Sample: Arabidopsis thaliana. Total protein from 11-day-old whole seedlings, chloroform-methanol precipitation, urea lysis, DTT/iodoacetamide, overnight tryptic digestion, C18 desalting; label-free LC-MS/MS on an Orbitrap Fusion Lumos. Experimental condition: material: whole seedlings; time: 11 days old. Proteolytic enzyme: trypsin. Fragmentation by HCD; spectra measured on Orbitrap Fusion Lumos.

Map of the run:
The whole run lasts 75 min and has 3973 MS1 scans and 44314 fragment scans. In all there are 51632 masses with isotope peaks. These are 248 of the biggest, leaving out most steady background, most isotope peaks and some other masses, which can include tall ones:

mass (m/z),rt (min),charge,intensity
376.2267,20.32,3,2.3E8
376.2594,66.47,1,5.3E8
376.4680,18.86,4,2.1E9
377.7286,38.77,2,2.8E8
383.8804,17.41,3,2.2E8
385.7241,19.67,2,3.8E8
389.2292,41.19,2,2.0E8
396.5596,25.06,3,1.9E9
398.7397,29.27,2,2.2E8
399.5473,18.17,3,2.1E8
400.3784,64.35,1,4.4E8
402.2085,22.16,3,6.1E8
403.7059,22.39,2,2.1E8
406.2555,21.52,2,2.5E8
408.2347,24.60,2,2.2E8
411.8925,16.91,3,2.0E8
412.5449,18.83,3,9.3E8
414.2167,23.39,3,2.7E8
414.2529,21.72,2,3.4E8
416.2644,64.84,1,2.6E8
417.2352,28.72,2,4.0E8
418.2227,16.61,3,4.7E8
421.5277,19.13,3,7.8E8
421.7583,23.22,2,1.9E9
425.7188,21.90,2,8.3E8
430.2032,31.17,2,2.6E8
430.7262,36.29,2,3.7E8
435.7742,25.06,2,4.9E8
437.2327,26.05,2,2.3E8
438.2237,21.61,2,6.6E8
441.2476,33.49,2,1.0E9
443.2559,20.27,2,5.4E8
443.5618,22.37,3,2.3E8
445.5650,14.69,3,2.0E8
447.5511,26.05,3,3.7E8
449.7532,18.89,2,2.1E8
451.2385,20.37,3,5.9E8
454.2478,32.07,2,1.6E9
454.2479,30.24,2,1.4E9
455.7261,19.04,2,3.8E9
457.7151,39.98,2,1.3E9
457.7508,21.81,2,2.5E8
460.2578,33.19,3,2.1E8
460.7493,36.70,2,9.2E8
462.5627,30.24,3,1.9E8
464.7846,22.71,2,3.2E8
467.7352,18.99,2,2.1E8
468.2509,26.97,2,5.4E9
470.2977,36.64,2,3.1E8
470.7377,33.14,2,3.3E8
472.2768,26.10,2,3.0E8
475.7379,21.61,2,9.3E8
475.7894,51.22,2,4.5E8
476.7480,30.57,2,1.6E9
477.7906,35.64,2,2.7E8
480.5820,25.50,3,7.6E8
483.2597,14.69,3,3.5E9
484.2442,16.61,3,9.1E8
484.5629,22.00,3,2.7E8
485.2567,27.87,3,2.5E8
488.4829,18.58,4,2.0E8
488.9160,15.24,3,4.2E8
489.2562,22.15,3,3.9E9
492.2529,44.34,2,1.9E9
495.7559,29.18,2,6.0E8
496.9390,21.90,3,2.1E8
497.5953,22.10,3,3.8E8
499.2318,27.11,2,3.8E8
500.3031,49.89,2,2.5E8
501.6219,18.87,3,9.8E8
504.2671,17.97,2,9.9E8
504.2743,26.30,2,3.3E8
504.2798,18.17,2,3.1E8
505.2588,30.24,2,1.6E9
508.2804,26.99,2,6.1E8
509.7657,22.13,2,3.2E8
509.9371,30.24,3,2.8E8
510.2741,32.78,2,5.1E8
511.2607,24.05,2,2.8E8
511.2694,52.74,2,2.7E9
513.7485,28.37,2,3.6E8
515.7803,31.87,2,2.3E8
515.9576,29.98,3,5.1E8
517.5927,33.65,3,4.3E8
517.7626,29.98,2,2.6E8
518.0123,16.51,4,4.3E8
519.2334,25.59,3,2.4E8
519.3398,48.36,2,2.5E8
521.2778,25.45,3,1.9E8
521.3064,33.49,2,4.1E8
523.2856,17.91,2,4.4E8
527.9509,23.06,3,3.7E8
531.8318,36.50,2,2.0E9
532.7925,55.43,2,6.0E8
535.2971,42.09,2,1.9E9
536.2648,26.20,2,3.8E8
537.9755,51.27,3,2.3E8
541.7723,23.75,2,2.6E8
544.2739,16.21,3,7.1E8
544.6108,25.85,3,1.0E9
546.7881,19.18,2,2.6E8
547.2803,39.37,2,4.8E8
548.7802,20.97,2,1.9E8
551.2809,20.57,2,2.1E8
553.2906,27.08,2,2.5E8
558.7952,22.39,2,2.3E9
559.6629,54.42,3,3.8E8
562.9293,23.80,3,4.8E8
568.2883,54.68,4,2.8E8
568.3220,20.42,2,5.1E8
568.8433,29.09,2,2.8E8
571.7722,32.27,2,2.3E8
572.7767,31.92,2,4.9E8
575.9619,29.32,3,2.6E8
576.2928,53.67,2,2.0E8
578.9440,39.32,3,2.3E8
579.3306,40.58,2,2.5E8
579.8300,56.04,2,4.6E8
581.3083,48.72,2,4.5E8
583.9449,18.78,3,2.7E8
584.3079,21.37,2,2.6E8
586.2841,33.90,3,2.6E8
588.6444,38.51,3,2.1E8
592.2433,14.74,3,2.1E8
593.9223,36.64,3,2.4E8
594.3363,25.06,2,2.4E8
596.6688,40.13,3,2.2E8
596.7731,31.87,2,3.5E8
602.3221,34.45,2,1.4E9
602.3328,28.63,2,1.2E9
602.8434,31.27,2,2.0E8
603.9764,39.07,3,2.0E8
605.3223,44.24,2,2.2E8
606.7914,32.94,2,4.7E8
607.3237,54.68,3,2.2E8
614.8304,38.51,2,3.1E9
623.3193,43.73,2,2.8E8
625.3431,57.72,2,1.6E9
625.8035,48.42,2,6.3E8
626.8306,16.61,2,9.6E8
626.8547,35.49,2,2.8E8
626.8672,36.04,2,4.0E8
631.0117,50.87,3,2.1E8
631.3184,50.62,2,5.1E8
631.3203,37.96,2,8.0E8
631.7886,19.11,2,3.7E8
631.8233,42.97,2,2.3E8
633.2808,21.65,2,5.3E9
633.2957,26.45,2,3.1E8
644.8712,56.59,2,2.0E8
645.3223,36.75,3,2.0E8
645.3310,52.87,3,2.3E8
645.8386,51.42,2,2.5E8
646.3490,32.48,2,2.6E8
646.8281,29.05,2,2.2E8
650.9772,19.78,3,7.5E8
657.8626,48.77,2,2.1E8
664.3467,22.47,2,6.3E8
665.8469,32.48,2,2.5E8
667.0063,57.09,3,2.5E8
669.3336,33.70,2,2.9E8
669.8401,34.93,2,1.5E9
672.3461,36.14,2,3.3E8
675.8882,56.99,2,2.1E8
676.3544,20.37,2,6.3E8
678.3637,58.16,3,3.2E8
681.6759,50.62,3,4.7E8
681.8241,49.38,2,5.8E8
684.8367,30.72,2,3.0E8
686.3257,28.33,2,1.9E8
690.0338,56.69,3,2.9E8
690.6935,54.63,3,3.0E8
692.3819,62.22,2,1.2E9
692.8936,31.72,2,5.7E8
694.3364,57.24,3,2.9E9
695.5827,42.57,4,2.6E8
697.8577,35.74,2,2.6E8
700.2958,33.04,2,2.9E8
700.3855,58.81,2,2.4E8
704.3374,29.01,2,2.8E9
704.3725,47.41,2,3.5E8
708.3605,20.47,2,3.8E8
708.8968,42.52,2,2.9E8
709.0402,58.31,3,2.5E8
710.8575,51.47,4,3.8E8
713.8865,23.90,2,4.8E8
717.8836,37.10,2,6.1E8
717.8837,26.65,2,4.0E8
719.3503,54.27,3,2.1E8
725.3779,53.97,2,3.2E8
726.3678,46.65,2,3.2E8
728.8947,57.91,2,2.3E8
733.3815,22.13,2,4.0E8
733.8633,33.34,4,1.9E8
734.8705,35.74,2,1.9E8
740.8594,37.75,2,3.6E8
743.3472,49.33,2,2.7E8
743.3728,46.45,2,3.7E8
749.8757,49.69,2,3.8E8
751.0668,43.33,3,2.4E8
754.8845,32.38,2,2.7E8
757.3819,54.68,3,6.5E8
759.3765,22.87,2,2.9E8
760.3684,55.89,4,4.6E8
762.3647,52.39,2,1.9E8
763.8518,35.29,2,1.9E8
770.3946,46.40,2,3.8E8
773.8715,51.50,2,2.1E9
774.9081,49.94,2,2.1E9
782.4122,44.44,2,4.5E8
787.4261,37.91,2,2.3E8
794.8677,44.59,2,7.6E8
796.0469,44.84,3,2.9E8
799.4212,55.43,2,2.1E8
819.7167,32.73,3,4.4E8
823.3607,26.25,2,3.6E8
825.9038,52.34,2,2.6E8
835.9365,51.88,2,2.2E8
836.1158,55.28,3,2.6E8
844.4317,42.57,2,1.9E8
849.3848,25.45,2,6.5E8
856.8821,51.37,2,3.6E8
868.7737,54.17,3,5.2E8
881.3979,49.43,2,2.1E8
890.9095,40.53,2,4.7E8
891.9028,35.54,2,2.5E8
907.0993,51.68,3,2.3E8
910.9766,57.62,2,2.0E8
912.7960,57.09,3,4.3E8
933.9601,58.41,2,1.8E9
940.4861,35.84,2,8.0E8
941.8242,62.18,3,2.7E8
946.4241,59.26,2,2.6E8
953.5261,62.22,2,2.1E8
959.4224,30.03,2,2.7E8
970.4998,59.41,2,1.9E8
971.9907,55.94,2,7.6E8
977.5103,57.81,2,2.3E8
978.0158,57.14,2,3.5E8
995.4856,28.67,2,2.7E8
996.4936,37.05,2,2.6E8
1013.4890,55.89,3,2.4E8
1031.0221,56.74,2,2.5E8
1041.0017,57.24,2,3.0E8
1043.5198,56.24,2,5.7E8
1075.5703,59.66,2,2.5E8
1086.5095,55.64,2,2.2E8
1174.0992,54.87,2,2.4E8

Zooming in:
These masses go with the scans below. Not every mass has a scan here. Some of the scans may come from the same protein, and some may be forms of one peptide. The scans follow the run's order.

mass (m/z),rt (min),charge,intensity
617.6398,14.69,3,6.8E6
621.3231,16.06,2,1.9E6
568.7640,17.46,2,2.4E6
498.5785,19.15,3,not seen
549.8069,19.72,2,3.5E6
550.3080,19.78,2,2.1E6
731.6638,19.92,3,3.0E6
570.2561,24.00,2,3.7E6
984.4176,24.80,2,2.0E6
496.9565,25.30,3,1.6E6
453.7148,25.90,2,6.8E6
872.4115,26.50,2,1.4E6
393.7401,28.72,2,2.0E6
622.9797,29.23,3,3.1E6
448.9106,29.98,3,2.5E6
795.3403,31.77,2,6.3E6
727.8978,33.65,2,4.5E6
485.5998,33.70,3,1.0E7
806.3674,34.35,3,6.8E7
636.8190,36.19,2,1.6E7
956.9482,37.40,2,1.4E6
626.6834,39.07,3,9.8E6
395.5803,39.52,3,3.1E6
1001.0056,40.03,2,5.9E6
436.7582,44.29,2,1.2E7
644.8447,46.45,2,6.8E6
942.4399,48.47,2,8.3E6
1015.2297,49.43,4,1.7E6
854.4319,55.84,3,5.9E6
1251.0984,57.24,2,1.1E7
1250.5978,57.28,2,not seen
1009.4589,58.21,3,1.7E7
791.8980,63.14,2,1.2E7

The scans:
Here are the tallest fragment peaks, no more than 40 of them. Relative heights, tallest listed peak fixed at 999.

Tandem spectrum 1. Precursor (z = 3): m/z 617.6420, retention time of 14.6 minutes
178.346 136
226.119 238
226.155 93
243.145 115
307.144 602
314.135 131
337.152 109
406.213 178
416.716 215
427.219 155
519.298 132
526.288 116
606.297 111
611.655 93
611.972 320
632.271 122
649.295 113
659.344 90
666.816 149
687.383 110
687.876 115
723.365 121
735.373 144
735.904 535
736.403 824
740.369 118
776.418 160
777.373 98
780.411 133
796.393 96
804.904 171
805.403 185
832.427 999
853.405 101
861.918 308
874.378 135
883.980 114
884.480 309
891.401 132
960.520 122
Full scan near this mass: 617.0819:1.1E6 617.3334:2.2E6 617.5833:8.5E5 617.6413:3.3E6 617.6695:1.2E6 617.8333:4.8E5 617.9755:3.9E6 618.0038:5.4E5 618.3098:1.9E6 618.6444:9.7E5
Assignment: KNEYNQNKPTDIVC(+57.02)K 99%
Source protein: Zinc finger CCCH domain-containing protein 21 (At2g20280, Q9SK74)
Ion assignments: {"226.119": "b2-NH3", "226.155": "int(KP)", "243.145": "b2", "307.144": "y2", "314.135": "int(PTD)", "406.213": "y3", "416.716": "y7²⁺", "427.219": "int(PTDI)", "519.298": "y4", "526.288": "int(PTDIV)", "611.972": "p-NH3³⁺", "632.271": "b5-NH3", "649.295": "b5", "666.816": "b11²⁺", "723.365": "b12²⁺", "735.373": "y6", "740.369": "y12²⁺", "832.427": "y7", "853.405": "y14-NH3²⁺", "861.918": "y14²⁺", "874.378": "b7-NH3", "891.401": "b7", "960.520": "y8"}

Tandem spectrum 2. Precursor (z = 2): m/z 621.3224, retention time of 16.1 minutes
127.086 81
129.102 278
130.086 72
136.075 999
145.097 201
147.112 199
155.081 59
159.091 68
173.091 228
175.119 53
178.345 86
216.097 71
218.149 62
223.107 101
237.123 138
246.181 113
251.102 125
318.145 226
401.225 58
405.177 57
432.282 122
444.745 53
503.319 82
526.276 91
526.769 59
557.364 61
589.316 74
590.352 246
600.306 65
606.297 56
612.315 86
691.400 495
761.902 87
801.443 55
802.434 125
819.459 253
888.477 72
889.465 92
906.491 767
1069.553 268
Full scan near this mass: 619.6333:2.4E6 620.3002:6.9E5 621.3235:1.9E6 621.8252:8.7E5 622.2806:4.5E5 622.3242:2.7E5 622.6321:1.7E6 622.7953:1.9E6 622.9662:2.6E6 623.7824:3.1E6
Assignment: ATYSQTSASVVK 99%
Source protein: Pre-rRNA-processing protein TSR2 (At5g27990, A0A5S9YA62)
Ion assignments: {"129.102": "y1-H2O", "130.086": "y1-NH3", "136.075": "imm Y", "145.097": "a2", "147.112": "y1", "155.081": "b2-H2O", "173.091": "b2", "216.097": "int(SQ)", "223.107": "int(YS-CO)", "246.181": "y2", "251.102": "int(YS)", "318.145": "b3-H2O", "401.225": "y8-H2O²⁺", "405.177": "b4-H2O", "432.282": "y4", "444.745": "y9-H2O²⁺", "503.319": "y5", "526.276": "y10-H2O²⁺", "526.769": "y10-NH3²⁺", "590.352": "y6", "612.315": "p-H2O²⁺", "691.400": "y7", "801.443": "y8-H2O", "802.434": "y8-NH3", "819.459": "y8", "888.477": "y9-H2O", "889.465": "y9-NH3", "906.491": "y9", "1069.553": "y10"}

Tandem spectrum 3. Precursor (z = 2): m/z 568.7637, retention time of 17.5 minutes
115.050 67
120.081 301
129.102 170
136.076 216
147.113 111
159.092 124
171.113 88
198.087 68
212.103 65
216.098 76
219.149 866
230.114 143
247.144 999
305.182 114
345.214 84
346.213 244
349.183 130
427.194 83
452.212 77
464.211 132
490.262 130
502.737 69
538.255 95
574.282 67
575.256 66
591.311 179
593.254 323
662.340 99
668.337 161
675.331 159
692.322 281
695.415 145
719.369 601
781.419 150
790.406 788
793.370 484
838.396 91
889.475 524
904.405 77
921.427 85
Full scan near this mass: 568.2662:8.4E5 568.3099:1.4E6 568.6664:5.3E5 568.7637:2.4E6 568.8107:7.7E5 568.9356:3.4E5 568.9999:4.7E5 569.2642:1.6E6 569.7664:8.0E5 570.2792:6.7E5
Assignment: (+43.01)-ATQTVEDSSR 85%
Source protein: Photosystem II reaction center protein H (psbH, P56780)
Ion assignments: {"115.050": "b1", "198.087": "b2-H2O", "216.098": "b2", "349.183": "y3", "427.194": "b4-H2O", "452.212": "y8-H2O²⁺", "464.211": "y4", "502.737": "y9-H2O²⁺", "593.254": "y5", "692.322": "y6", "793.370": "y7", "904.405": "y8-NH3", "921.427": "y8"}

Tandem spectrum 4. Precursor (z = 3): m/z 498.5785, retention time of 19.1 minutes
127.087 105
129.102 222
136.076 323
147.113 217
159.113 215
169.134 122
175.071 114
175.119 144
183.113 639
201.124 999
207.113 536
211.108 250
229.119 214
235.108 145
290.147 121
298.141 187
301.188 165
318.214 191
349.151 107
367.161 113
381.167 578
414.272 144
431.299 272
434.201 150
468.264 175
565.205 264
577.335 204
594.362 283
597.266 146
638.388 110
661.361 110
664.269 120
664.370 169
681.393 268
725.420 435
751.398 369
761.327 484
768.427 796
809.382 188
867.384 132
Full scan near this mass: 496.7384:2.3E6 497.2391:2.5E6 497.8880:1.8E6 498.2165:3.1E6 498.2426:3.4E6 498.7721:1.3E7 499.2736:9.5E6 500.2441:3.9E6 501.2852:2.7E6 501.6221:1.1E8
Assignment: none found

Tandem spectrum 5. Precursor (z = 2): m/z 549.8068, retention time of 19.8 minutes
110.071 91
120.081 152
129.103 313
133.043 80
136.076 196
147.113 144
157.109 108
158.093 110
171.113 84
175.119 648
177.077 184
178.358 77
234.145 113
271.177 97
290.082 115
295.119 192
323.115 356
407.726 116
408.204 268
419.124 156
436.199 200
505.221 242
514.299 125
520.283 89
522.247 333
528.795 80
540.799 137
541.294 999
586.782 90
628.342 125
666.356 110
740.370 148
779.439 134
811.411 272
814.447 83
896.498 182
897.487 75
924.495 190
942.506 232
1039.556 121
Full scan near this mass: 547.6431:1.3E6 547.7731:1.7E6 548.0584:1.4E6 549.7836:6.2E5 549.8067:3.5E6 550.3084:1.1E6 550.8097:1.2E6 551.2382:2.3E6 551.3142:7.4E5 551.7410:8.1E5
Assignment: RYISYGALR 99%
Source protein: Rapid alkalinization factor 23 (RALF23, Q9LUS7)
Ion assignments: {"136.076": "imm Y", "157.109": "y1-H2O", "158.093": "y1-NH3", "175.119": "y1", "271.177": "y2-NH3", "520.283": "b4", "540.799": "p-H2O²⁺", "541.294": "p-NH3²⁺", "666.356": "y6", "740.370": "b6", "779.439": "y7", "811.411": "b7", "896.498": "a8", "924.495": "b8", "942.506": "y8"}

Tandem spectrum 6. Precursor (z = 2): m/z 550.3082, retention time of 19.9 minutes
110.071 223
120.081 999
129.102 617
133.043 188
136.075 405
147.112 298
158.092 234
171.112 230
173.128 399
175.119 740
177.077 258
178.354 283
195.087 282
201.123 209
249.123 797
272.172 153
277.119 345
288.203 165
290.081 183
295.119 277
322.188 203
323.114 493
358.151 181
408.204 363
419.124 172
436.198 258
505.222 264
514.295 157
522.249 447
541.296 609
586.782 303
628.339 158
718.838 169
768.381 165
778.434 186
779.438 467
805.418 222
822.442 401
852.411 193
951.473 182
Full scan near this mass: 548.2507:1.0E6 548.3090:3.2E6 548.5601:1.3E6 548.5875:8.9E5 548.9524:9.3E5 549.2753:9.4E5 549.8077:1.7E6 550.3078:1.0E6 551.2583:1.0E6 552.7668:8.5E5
Assignment: RYISYGALR picked at isotope +1 55%
Source protein: Rapid alkalinization factor 23 (RALF23, Q9LUS7), if the peptide is right
Ion assignments: {"136.075": "imm Y", "158.092": "y1-NH3", "175.119": "y1", "288.203": "y2", "541.296": "p-NH3²⁺", "779.438": "y7"}

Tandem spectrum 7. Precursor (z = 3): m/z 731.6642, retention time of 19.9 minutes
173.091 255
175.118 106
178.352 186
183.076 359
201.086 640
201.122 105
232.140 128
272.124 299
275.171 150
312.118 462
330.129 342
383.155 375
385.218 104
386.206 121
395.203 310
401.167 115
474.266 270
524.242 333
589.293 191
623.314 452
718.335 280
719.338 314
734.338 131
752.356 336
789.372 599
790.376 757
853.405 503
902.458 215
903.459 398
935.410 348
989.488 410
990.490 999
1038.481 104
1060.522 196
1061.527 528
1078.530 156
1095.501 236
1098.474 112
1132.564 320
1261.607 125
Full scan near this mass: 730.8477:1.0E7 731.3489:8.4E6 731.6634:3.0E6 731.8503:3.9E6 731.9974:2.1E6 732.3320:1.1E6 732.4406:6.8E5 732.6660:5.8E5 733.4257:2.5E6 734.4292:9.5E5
Assignment: KPESEYGSGYGGQTEVEYGR 99%
Source protein: Uncharacterized protein At5g39570 (At5g39570, Q9FKA5)
Ion assignments: {"175.118": "y1", "232.140": "y2", "395.203": "y3", "524.242": "y4", "623.314": "y5", "734.338": "b6", "752.356": "y6", "853.405": "y7", "935.410": "b9", "1038.481": "y9", "1095.501": "y10", "1098.474": "b10"}
Apparently also in the isolation window: EAEAASLAEDAQQK (2+), giving b2 201.086, y2 275.171, b3 330.129, b4 401.167, y4 474.266, y5 589.293, y6 718.335, y7 789.372, y8 902.458, y9 989.488, y10 1060.522

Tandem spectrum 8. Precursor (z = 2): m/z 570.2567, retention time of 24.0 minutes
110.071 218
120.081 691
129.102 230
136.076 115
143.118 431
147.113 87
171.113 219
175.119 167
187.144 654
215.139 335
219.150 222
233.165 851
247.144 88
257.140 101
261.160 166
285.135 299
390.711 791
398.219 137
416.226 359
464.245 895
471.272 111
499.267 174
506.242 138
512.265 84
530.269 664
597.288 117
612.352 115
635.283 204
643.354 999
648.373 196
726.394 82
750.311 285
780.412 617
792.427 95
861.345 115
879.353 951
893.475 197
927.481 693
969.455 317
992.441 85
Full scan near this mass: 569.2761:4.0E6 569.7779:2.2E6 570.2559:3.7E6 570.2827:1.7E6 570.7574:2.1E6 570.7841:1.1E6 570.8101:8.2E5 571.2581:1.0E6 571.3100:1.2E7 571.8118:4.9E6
Assignment: FIEDEAMER 99%
Source protein: Probable ribosome-binding factor A, chloroplastic (At4g34730, O65693)
Ion assignments: {"120.081": "imm F", "175.119": "y1", "233.165": "a2", "261.160": "b2", "506.242": "y4", "635.283": "y5", "750.311": "y6", "861.345": "y7-H2O", "879.353": "y7", "992.441": "y8"}

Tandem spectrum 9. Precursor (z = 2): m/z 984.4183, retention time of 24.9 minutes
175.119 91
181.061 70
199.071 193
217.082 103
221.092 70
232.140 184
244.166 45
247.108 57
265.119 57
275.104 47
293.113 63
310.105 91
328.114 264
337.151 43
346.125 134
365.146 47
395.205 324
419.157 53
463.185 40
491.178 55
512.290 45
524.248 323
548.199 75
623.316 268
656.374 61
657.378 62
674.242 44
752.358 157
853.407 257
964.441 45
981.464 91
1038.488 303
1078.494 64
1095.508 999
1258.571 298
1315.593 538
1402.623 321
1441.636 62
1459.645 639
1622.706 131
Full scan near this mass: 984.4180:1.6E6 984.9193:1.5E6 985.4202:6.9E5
Compared with scan 7, the neutral mass is about 225.15 Da lighter. The peaks in common include scan 7's y2, y3, y4, y5, y6, y7, y9 and y10.
Assignment: ESEYGSGYGGQTEVEYGR 99%
Source protein: Uncharacterized protein At5g39570 (At5g39570, Q9FKA5)
Ion assignments: {"175.119": "y1", "199.071": "b2-H2O", "217.082": "b2", "221.092": "int(YG)", "232.140": "y2", "265.119": "int(EY-CO)", "275.104": "int(EY-H2O)", "293.113": "int(EY)", "328.114": "b3-H2O", "346.125": "b3", "365.146": "int(YGSG)", "395.205": "y3", "491.178": "b4-H2O", "524.248": "y4", "548.199": "b5-H2O", "623.316": "y5", "752.358": "y6", "853.407": "y7", "964.441": "y8-NH3", "981.464": "y8", "1038.488": "y9", "1095.508": "y10", "1258.571": "y11", "1315.593": "y12", "1402.623": "y13", "1441.636": "y14-H2O", "1459.645": "y14", "1622.706": "y15"}

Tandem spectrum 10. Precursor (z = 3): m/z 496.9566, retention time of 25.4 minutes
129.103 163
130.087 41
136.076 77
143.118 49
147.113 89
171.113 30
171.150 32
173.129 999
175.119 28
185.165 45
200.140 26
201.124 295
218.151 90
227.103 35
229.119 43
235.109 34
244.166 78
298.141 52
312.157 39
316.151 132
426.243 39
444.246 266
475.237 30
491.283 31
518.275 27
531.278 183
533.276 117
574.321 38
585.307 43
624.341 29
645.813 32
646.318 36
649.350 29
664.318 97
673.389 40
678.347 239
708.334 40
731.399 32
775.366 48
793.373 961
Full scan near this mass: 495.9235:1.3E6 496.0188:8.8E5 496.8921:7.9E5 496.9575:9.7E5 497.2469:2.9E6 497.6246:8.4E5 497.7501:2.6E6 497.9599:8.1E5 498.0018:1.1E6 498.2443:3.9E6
Assignment: TVLIM(+15.99)ELINNIAK picked at isotope +1 80%
Source protein: ATP synthase subunit beta, chloroplastic (atpB, P19366), if the peptide is right
Ion assignments: {"129.103": "y1-H2O", "130.087": "y1-NH3", "147.113": "y1", "173.129": "a2", "200.140": "y2-H2O", "201.124": "b2", "218.151": "y2"}
Apparently also in the isolation window: SLDFSPEAK (2+), giving b3 316.151, y4 444.246, y5 531.278, y6 678.347, y7 793.373

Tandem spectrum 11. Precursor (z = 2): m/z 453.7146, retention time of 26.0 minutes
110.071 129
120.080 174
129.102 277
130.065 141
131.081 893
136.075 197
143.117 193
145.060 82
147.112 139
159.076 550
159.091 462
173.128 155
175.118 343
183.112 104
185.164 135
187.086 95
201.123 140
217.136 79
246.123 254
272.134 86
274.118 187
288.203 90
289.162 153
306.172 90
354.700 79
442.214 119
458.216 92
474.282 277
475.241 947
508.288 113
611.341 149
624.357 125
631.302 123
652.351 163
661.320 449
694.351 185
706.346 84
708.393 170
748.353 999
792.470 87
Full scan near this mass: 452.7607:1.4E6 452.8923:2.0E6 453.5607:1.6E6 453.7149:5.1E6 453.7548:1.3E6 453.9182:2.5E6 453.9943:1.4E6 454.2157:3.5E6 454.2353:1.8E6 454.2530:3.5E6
Assignment: SASWWNR 90%
Source protein: Probable pectin methylesterase CGR2 (CGR2, Q9M2Y6)
Ion assignments: {"131.081": "a2", "159.076": "b2", "159.091": "imm W", "175.118": "y1", "246.123": "int(SW-CO)", "272.134": "y2-NH3", "274.118": "int(SW)", "289.162": "y2", "458.216": "y3-NH3", "475.241": "y3", "661.320": "y4", "748.353": "y5"}

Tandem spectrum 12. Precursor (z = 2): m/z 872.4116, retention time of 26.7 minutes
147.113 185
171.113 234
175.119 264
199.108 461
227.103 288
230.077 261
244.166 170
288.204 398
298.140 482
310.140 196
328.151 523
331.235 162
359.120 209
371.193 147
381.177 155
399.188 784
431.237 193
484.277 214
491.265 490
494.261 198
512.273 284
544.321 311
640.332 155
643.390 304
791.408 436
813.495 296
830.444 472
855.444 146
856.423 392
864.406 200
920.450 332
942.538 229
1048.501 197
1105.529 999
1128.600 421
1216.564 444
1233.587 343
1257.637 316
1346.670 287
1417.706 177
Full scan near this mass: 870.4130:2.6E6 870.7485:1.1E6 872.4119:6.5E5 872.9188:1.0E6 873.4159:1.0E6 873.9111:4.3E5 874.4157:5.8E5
Assignment: NDEQEGEEGIVLQQR 99%
Source protein: Eukaryotic translation initiation factor 2 subunit beta (EIF2B, Q41969)
Ion assignments: {"175.119": "y1", "230.077": "b2", "359.120": "b3", "431.237": "y3", "544.321": "y4", "643.390": "y5", "813.495": "y7", "942.538": "y8", "1128.600": "y10", "1257.637": "y11"}

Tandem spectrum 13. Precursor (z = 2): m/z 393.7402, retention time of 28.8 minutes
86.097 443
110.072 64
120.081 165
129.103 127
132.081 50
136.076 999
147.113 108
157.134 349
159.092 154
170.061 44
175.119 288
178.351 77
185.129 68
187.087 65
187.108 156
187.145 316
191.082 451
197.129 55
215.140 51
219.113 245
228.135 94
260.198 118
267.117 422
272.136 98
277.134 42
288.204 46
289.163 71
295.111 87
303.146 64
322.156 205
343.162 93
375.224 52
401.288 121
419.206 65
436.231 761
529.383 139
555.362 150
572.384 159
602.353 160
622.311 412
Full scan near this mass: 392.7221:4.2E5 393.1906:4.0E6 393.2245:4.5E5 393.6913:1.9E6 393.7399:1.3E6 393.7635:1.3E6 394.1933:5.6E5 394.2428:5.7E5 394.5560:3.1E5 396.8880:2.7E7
Assignment: DVAIAGLK 70%
Source protein: Probable ribosome-binding factor A, chloroplastic (At4g34730, O65693), if the peptide is right
Ion assignments: {"86.097": "imm L/I", "129.103": "y1-H2O", "147.113": "y1", "187.108": "a2", "260.198": "y2", "572.384": "y6"}

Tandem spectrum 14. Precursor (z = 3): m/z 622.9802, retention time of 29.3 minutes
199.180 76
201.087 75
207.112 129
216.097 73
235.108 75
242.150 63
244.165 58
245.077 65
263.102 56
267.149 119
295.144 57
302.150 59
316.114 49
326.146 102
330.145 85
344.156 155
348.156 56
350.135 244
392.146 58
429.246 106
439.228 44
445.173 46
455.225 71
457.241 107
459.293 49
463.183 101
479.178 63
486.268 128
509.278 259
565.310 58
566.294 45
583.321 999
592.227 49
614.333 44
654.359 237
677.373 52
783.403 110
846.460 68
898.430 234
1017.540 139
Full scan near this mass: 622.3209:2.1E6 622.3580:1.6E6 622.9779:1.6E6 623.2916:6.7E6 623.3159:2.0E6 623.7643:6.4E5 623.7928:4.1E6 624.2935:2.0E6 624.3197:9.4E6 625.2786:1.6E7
Assignment: FFVQTNLEENDAPSKK 60%
Source protein: Probable pectin methylesterase CGR2 (CGR2, Q9M2Y6), if the peptide is right
Ion assignments: {"267.149": "a2", "295.144": "b2", "459.293": "y4"}

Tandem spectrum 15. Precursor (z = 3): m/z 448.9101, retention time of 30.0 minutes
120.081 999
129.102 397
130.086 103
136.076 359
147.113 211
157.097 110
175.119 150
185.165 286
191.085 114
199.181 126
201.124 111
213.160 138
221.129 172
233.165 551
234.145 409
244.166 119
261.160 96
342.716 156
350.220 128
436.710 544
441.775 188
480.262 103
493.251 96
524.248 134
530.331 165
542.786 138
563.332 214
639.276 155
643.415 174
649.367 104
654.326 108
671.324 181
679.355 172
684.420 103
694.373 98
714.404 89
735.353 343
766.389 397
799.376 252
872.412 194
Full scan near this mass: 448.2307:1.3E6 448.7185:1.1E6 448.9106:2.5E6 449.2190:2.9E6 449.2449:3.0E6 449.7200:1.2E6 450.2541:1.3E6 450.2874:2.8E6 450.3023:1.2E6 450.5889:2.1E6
Assignment: FIVIHGIESDSK 99%
Source protein: Photosynthetic NDH subunit of subcomplex B 1, chloroplastic (PNSB1, Q9S9N6)
Ion assignments: {"120.081": "imm F", "129.102": "y1-H2O", "130.086": "y1-NH3", "147.113": "y1", "185.165": "int(IV-CO)", "213.160": "int(IV)", "233.165": "a2", "234.145": "y2", "261.160": "b2", "350.220": "int(VIH)", "436.710": "y8²⁺", "493.251": "y9²⁺", "542.786": "y10²⁺", "735.353": "y7", "872.412": "y8"}

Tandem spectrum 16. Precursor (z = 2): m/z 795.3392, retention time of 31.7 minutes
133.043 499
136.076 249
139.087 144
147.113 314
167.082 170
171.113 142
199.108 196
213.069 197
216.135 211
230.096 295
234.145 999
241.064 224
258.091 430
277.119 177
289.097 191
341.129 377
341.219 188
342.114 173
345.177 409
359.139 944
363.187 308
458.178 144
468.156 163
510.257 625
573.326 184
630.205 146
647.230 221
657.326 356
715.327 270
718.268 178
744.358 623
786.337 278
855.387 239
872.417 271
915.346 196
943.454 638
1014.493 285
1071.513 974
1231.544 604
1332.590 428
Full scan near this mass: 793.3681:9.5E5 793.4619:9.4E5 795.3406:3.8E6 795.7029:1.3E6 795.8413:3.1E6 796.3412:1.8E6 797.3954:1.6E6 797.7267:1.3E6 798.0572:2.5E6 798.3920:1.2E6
Assignment: C(+57.02)PTC(+57.02)GAAQSFFESK 99%
Source protein: hypothetical protein (AXX17_At1g48980, A0A178W6Q7)
Ion assignments: {"133.043": "a1", "147.113": "y1", "171.113": "int(PT-CO)", "199.108": "int(PT)", "216.135": "y2-H2O", "230.096": "a2", "234.145": "y2", "258.091": "b2", "277.119": "int(FE)", "289.097": "int(C(+57.02)GA)", "341.129": "b3-H2O", "345.177": "y3-H2O", "359.139": "b3", "363.187": "y3", "510.257": "y4", "647.230": "b6", "657.326": "y5", "715.327": "y13²⁺", "718.268": "b7", "744.358": "y6", "786.337": "p-H2O²⁺", "855.387": "y7-NH3", "872.417": "y7", "915.346": "b9-H2O", "943.454": "y8", "1014.493": "y9", "1071.513": "y10", "1231.544": "y11", "1332.590": "y12"}

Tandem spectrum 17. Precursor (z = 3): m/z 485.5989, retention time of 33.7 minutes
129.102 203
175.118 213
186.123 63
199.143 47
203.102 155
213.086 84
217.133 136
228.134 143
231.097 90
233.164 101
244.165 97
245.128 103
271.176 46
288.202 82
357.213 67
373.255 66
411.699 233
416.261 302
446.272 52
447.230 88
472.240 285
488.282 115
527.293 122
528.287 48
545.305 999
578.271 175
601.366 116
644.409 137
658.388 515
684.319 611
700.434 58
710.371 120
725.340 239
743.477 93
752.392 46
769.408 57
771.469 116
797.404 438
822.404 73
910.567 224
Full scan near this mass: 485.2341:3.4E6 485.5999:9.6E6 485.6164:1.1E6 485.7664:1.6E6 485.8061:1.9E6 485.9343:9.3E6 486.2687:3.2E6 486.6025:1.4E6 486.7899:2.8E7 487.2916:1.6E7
Assignment: KVEDPDLLEQIR 99%
Source protein: ACT domain-containing protein ACR12 (ACR12, Q9LZ23)
Ion assignments: {"175.118": "y1", "213.086": "int(DP)", "271.176": "y2-NH3", "288.202": "y2", "357.213": "b3", "416.261": "y3", "447.230": "b8-NH3²⁺", "472.240": "b4", "527.293": "y4-H2O", "545.305": "y4", "658.388": "y5", "684.319": "b6", "769.408": "a7", "771.469": "y6", "797.404": "b7"}
Apparently also in the isolation window: TEEGKPLVLDVVR (3+), giving b2 231.097, y3 373.255, y4 488.282, y5 601.366, y6 700.434, y8 910.567

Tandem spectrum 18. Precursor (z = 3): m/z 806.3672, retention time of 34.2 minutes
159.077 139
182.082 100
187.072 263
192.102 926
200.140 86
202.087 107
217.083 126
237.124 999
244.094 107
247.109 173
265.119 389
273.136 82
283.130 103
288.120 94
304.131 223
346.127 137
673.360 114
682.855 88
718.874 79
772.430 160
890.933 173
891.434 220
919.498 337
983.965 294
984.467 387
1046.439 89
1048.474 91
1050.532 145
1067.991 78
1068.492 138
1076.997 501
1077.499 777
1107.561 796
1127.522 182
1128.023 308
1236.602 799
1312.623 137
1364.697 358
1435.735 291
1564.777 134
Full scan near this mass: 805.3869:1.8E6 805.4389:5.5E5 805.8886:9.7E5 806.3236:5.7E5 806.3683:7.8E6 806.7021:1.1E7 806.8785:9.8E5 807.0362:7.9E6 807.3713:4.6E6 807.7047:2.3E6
Assignment: no confident match

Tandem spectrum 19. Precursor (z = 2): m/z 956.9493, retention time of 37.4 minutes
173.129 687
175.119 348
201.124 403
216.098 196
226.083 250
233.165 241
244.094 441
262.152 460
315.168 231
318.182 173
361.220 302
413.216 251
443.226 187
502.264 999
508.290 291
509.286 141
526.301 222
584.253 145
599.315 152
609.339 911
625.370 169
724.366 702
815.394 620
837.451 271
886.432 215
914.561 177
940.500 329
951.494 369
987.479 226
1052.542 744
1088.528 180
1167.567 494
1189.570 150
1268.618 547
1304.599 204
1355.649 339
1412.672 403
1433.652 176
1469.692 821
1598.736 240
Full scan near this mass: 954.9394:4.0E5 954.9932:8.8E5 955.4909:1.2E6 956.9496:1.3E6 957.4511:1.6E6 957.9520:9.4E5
Assignment: SLNEGGSTDTNIDTFVSR 99%
Source protein: UDP-glycosyltransferase 74F2 (UGT74F2, O22822)
Ion assignments: {"173.129": "a2", "175.119": "y1", "201.124": "b2", "216.098": "int(TN)", "226.083": "int(NE-H2O)", "244.094": "int(NE)", "262.152": "y2", "315.168": "b3", "361.220": "y3", "508.290": "y4", "609.339": "y5", "724.366": "y6", "837.451": "y7", "951.494": "y8", "1052.542": "y9", "1167.567": "y10", "1268.618": "y11", "1355.649": "y12", "1412.672": "y13", "1469.692": "y14", "1598.736": "y15"}

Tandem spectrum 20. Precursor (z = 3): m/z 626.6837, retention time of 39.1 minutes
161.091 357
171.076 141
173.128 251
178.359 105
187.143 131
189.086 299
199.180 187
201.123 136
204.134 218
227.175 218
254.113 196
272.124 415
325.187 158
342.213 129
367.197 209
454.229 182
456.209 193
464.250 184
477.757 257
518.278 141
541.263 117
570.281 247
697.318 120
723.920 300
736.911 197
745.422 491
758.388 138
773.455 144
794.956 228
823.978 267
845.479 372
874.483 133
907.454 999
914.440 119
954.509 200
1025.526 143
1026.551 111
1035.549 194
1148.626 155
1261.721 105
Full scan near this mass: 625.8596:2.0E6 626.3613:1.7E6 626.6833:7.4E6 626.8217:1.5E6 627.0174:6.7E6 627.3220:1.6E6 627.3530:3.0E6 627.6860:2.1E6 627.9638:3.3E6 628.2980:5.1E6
Assignment: STTVGK(+43.01)LLKPLNSEYGK 90%
Source protein: Photosystem II reaction center protein H (psbH, P56780)
Ion assignments: {"161.091": "a2", "171.076": "b2-H2O", "173.128": "int(TV-CO)", "189.086": "b2", "199.180": "int(LL-CO)", "201.123": "int(TV)", "204.134": "y2", "227.175": "int(LL)", "272.124": "b3-H2O", "325.187": "int(PLN)", "342.213": "int(GK(+43.01)L)", "367.197": "y3", "454.229": "y8²⁺", "518.278": "y9²⁺", "541.263": "int(PLNSE)", "697.318": "y6", "736.911": "y13-NH3²⁺", "745.422": "y13²⁺", "794.956": "y14²⁺", "845.479": "y15²⁺", "907.454": "y8", "1035.549": "y9", "1148.626": "y10", "1261.721": "y11"}

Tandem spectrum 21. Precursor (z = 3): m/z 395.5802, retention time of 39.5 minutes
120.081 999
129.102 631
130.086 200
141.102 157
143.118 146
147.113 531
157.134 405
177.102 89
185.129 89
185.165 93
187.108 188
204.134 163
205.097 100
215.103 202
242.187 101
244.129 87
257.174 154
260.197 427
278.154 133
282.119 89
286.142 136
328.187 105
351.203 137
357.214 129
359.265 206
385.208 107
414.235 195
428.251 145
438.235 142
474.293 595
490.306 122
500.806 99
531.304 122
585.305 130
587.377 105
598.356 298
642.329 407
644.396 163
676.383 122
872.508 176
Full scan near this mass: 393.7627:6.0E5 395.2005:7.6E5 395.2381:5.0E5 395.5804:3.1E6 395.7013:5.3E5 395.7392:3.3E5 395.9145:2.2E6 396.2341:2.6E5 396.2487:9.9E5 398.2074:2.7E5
Assignment: ALKDLGLDVIK 99%
Source protein: ACT domain-containing protein ACR12 (ACR12, Q9LZ23)
Ion assignments: {"129.102": "y1-H2O", "130.086": "y1-NH3", "147.113": "y1", "157.134": "a2", "185.129": "b2", "242.187": "y2-H2O", "260.197": "y2", "286.142": "int(DLG)", "328.187": "int(LDV)", "357.214": "int(LKD)", "359.265": "y3", "385.208": "int(GLDV)", "414.235": "int(KDLG)", "428.251": "b4", "474.293": "y4", "500.806": "y9²⁺", "587.377": "y5", "598.356": "b6", "644.396": "y6", "872.508": "y8"}
Apparently also in the isolation window: FGFSFGK (2+), giving y2 204.134, b2 205.097, y3 351.203, y4 438.235, y5 585.305, y6 642.329

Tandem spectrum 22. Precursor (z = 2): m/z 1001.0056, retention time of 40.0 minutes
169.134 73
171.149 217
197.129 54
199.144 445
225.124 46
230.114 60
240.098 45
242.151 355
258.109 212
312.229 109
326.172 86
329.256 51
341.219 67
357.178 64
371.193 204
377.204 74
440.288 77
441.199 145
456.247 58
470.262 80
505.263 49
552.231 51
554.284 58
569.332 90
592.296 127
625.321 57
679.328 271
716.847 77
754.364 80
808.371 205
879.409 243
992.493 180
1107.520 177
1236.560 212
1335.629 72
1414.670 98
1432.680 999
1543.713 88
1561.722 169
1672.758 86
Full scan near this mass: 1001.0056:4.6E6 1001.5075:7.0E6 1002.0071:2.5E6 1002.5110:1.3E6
Assignment: VVIQEPVEDLAESSQTEK 99%
Source protein: Eukaryotic translation initiation factor 2 subunit beta (EIF2B, Q41969)
Ion assignments: {"169.134": "int(PV-CO)", "171.149": "a2", "197.129": "int(PV)", "199.144": "b2", "230.114": "int(QT)", "240.098": "int(QE-H2O)", "242.151": "int(IQ)", "258.109": "int(QE)", "312.229": "b3", "326.172": "int(EPV)", "341.219": "int(VIQ)", "371.193": "int(IQE)", "377.204": "y3", "440.288": "b4", "441.199": "int(PVED)", "470.262": "int(VIQE)", "505.263": "y4", "554.284": "int(PVEDL)", "569.332": "b5", "592.296": "y5", "625.321": "int(PVEDLA)", "679.328": "y6", "716.847": "y13²⁺", "808.371": "y7", "879.409": "y8", "992.493": "y9", "1107.520": "y10", "1236.560": "y11", "1335.629": "y12", "1414.670": "y13-H2O", "1432.680": "y13", "1543.713": "y14-H2O", "1561.722": "y14", "1672.758": "y15-NH3"}

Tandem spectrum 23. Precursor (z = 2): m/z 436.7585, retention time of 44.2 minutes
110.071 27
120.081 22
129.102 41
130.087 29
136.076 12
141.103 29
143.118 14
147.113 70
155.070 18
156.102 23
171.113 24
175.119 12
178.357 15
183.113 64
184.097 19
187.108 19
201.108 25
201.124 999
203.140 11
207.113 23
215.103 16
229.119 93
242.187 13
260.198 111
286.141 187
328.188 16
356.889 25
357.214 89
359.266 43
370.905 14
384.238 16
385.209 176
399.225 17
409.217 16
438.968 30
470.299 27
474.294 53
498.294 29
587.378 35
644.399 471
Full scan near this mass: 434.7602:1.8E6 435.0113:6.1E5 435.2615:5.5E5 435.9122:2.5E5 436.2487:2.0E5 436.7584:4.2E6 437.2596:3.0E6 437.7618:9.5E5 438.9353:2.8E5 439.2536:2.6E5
Compared with scan 21, the neutral mass is about 312.22 Da lighter. Shared peaks include scan 21's y1, y2, y3, y4, y5 and y6. Shifted by that mass: that scan's b6 to 286.141 (b3 here).
Assignment: DLGLDVIK 99%
Source protein: ACT domain-containing protein ACR12 (ACR12, Q9LZ23)
Ion assignments: {"129.102": "y1-H2O", "130.087": "y1-NH3", "143.118": "int(LG-CO)", "147.113": "y1", "171.113": "int(LG)", "187.108": "int(DV-CO)", "201.124": "a2", "215.103": "int(DV)", "229.119": "b2", "242.187": "y2-H2O", "260.198": "y2", "286.141": "b3", "328.188": "int(LDV)", "359.266": "y3", "385.209": "int(GLDV)", "399.225": "b4", "474.294": "y4", "587.378": "y5", "644.399": "y6"}

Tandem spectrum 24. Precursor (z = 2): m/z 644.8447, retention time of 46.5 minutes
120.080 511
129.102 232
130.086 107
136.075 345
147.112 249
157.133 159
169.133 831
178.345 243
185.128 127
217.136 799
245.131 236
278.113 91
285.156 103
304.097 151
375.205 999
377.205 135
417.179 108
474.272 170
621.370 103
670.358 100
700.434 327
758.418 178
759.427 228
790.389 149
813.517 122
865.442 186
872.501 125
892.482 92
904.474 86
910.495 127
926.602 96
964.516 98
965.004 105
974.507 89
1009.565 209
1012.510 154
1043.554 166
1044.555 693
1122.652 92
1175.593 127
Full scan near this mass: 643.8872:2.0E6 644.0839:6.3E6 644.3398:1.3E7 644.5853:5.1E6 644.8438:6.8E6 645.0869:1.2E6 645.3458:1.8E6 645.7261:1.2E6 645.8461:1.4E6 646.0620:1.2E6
Assignment: none found
A peptide near this m/z would explain some peaks: LMGDLGQVVPMK (2+), giving y1 147.112, b2 245.131, y3 375.205, b4 417.179, y4 474.272, y7 758.418, y10 1043.554

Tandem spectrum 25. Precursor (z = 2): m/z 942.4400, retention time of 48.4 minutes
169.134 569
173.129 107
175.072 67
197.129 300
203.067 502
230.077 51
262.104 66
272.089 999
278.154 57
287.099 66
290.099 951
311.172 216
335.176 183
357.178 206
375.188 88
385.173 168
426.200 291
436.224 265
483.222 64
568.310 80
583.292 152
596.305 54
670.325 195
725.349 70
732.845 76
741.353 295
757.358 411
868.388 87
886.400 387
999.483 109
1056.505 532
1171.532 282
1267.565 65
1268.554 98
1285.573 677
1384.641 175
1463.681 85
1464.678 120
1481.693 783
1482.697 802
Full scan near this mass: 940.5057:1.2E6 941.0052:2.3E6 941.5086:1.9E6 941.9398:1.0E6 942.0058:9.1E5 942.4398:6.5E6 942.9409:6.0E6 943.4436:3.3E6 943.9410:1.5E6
Assignment: SDSLPVNDGLESSFTGMK 99%
Source protein: Eukaryotic translation initiation factor 2 subunit beta (EIF2B, Q41969)
Ion assignments: {"169.134": "int(PV-CO)", "175.072": "a2", "197.129": "int(PV)", "203.067": "b2", "230.077": "int(ND)", "262.104": "a3", "272.089": "b3-H2O", "278.154": "y2", "287.099": "int(NDG)", "290.099": "b3", "311.172": "int(PVN)", "335.176": "y3", "385.173": "b4-H2O", "426.200": "int(PVND)", "436.224": "y4", "483.222": "int(PVNDG)", "583.292": "y5", "596.305": "int(PVNDGL)", "670.325": "y6", "732.845": "y14-NH3²⁺", "741.353": "y14²⁺", "757.358": "y7", "868.388": "y8-H2O", "886.400": "y8", "999.483": "y9", "1056.505": "y10", "1171.532": "y11", "1267.565": "y12-H2O", "1268.554": "y12-NH3", "1285.573": "y12", "1384.641": "y13", "1463.681": "y14-H2O", "1464.678": "y14-NH3", "1481.693": "y14", "1482.697": "y14 13C"}

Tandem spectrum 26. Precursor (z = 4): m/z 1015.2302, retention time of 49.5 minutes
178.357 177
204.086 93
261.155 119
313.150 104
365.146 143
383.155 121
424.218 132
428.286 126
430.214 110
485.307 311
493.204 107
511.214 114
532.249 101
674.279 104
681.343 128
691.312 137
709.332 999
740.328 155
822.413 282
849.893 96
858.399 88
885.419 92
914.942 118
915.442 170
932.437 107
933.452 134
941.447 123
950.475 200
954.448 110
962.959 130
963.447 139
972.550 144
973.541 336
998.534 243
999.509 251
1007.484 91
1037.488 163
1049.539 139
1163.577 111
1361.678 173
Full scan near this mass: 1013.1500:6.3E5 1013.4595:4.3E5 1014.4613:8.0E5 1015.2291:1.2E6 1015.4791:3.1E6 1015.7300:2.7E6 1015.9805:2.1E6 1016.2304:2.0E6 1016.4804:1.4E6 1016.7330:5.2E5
Assignment: unknown

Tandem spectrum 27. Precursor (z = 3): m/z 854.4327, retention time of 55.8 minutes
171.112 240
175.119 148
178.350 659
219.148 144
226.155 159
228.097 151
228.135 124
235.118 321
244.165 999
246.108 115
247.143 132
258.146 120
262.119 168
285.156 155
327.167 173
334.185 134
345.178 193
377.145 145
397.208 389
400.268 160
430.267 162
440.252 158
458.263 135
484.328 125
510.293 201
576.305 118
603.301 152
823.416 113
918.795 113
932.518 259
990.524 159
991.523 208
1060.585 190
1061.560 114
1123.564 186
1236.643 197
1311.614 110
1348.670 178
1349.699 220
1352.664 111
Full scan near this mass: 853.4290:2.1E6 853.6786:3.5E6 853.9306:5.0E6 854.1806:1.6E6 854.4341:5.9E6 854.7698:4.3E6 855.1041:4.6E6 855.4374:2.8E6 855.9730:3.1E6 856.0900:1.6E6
Assignment: no confident match

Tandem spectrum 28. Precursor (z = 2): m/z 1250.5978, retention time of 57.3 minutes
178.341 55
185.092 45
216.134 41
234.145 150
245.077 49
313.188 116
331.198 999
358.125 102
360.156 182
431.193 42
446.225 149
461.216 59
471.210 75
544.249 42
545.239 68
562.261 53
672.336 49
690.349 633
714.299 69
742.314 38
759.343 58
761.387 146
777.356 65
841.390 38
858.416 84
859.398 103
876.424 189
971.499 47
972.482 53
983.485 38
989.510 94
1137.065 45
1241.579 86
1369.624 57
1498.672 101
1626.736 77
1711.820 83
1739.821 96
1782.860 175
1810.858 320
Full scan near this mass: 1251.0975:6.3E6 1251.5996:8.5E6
Assignment: (+42.01)-ADEINEIREEQEQLAPFDPSK 99%
Source protein: Eukaryotic translation initiation factor 2 subunit beta (EIF2B, Q41969)
Ion assignments: {"185.092": "int(PS)", "216.134": "y2-H2O", "234.145": "y2", "245.077": "int(DE)", "313.188": "y3-H2O", "331.198": "y3", "358.125": "b3", "360.156": "int(PFD)", "431.193": "int(APFD)", "446.225": "y4", "471.210": "b4", "672.336": "y6-H2O", "690.349": "y6", "714.299": "b6", "761.387": "y7", "983.485": "b8", "1241.579": "b10", "1369.624": "b11", "1498.672": "b12", "1626.736": "b13", "1711.820": "a14", "1739.821": "b14", "1782.860": "a15", "1810.858": "b15"}

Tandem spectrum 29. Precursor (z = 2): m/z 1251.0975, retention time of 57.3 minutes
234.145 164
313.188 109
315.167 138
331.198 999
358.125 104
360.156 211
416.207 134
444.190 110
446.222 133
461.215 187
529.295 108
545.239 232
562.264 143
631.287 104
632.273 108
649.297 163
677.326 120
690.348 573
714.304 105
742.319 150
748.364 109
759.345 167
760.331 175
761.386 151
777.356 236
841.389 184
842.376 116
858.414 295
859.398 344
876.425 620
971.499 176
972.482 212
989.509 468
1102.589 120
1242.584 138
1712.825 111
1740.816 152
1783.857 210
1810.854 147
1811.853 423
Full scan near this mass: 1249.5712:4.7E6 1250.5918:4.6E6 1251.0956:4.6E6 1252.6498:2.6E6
Assignment: not identified

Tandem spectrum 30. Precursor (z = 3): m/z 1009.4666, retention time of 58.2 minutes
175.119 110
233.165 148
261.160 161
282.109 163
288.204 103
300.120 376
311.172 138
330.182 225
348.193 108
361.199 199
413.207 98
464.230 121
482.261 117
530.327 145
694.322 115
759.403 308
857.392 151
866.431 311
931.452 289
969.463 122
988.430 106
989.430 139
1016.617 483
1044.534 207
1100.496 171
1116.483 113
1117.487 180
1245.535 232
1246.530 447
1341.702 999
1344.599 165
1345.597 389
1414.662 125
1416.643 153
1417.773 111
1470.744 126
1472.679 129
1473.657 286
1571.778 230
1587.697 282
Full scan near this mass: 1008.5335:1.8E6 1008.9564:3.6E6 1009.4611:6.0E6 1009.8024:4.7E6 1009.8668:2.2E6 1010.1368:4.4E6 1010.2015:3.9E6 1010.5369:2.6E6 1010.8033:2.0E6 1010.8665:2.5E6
Assignment: YDESAGDPSYPIPPGFQFDKLPEDWR 45%
Source protein: hypothetical protein (AXX17_At1g48980, A0A178W6Q7), if the peptide is right
Ion assignments: {"175.119": "y1", "361.199": "y2", "866.431": "y14²⁺", "1044.534": "y17-NH3²⁺"}
Apparently also in the isolation window: FLSVTEPSLLGDGGDLEIR (2+), giving b2 261.160, y2 288.204, b3 348.193, y4 530.327, y7 759.403, y9 931.452, y13 1341.702, y14 1470.744

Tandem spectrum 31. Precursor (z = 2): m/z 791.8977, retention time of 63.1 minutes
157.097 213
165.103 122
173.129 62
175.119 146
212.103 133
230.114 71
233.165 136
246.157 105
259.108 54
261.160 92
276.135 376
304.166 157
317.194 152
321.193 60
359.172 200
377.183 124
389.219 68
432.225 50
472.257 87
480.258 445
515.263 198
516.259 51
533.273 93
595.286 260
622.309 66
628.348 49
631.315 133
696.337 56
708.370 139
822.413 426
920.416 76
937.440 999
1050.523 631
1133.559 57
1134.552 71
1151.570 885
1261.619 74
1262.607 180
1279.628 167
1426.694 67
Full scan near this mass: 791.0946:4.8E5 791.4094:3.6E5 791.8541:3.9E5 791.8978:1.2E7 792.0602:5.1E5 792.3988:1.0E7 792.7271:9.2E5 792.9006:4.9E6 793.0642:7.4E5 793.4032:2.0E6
Assignment: no peptide assigned

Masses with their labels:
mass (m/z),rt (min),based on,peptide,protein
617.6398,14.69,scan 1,KNEYNQNKPTDIVC(+57.02)K,At2g20280
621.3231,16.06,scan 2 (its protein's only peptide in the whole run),ATYSQTSASVVK,Pre-rRNA-processing protein TSR2 (A0A5S9YA62) (rests on one peptide)
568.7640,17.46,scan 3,(+43.01)-ATQTVEDSSR,psbH
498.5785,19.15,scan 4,unknown,-
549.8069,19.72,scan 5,RYISYGALR,RALF23
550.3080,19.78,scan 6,RYISYGALR picked at isotope +1 (uncertain),"RALF23, if the peptide is right"
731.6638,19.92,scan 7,KPESEYGSGYGGQTEVEYGR,At5g39570
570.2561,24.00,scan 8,FIEDEAMER,At4g34730
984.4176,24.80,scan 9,ESEYGSGYGGQTEVEYGR,At5g39570
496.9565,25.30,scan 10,TVLIM(+15.99)ELINNIAK picked at isotope +1 (uncertain),"atpB, if the peptide is right"
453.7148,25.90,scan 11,SASWWNR,CGR2
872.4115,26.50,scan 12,NDEQEGEEGIVLQQR,EIF2B
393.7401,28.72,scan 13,DVAIAGLK (uncertain),"At4g34730, if the peptide is right"
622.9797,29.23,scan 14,FFVQTNLEENDAPSKK (uncertain),"CGR2, if the peptide is right"
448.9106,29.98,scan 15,FIVIHGIESDSK,PNSB1
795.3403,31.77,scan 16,C(+57.02)PTC(+57.02)GAAQSFFESK,hypothetical protein (A0A178W6Q7)
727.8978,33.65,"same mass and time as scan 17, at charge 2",KVEDPDLLEQIR,ACR12
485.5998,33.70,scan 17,KVEDPDLLEQIR,ACR12
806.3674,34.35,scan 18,unknown,-
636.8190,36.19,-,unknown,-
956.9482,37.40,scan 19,SLNEGGSTDTNIDTFVSR,UGT74F2
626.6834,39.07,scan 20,STTVGK(+43.01)LLKPLNSEYGK,psbH
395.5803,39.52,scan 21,ALKDLGLDVIK,ACR12
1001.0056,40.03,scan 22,VVIQEPVEDLAESSQTEK,EIF2B
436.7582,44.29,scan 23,DLGLDVIK,ACR12
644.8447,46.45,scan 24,unknown,-
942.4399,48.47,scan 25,SDSLPVNDGLESSFTGMK,EIF2B
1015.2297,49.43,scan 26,unknown,-
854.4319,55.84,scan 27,unknown,-
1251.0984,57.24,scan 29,unknown,-
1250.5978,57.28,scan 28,(+42.01)-ADEINEIREEQEQLAPFDPSK,EIF2B
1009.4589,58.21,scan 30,YDESAGDPSYPIPPGFQFDKLPEDWR (only a guess),"hypothetical protein (A0A178W6Q7), if the peptide is right"
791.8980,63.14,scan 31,unknown,-

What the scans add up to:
- Scans 3 and 20: 2 peptides of Photosystem II reaction center protein H (psbH, P56780). These scans cover residues 2-11 and 16-32 of its 73 residues.
- Scans 7 and 9: 2 peptides of Uncharacterized protein At5g39570 (At5g39570, Q9FKA5). These scans cover residues 119-138 of its 381 residues.
- Scans 12, 22, 25 and 28: 4 peptides of Eukaryotic translation initiation factor 2 subunit beta (EIF2B, Q41969). These scans cover residues 2-22, 29-64 and 92-106 of its 268 residues.
- Scans 17, 21 and 23: 3 peptides of ACT domain-containing protein ACR12 (ACR12, Q9LZ23). These scans cover residues 127-137 and 161-172 of its 301 residues.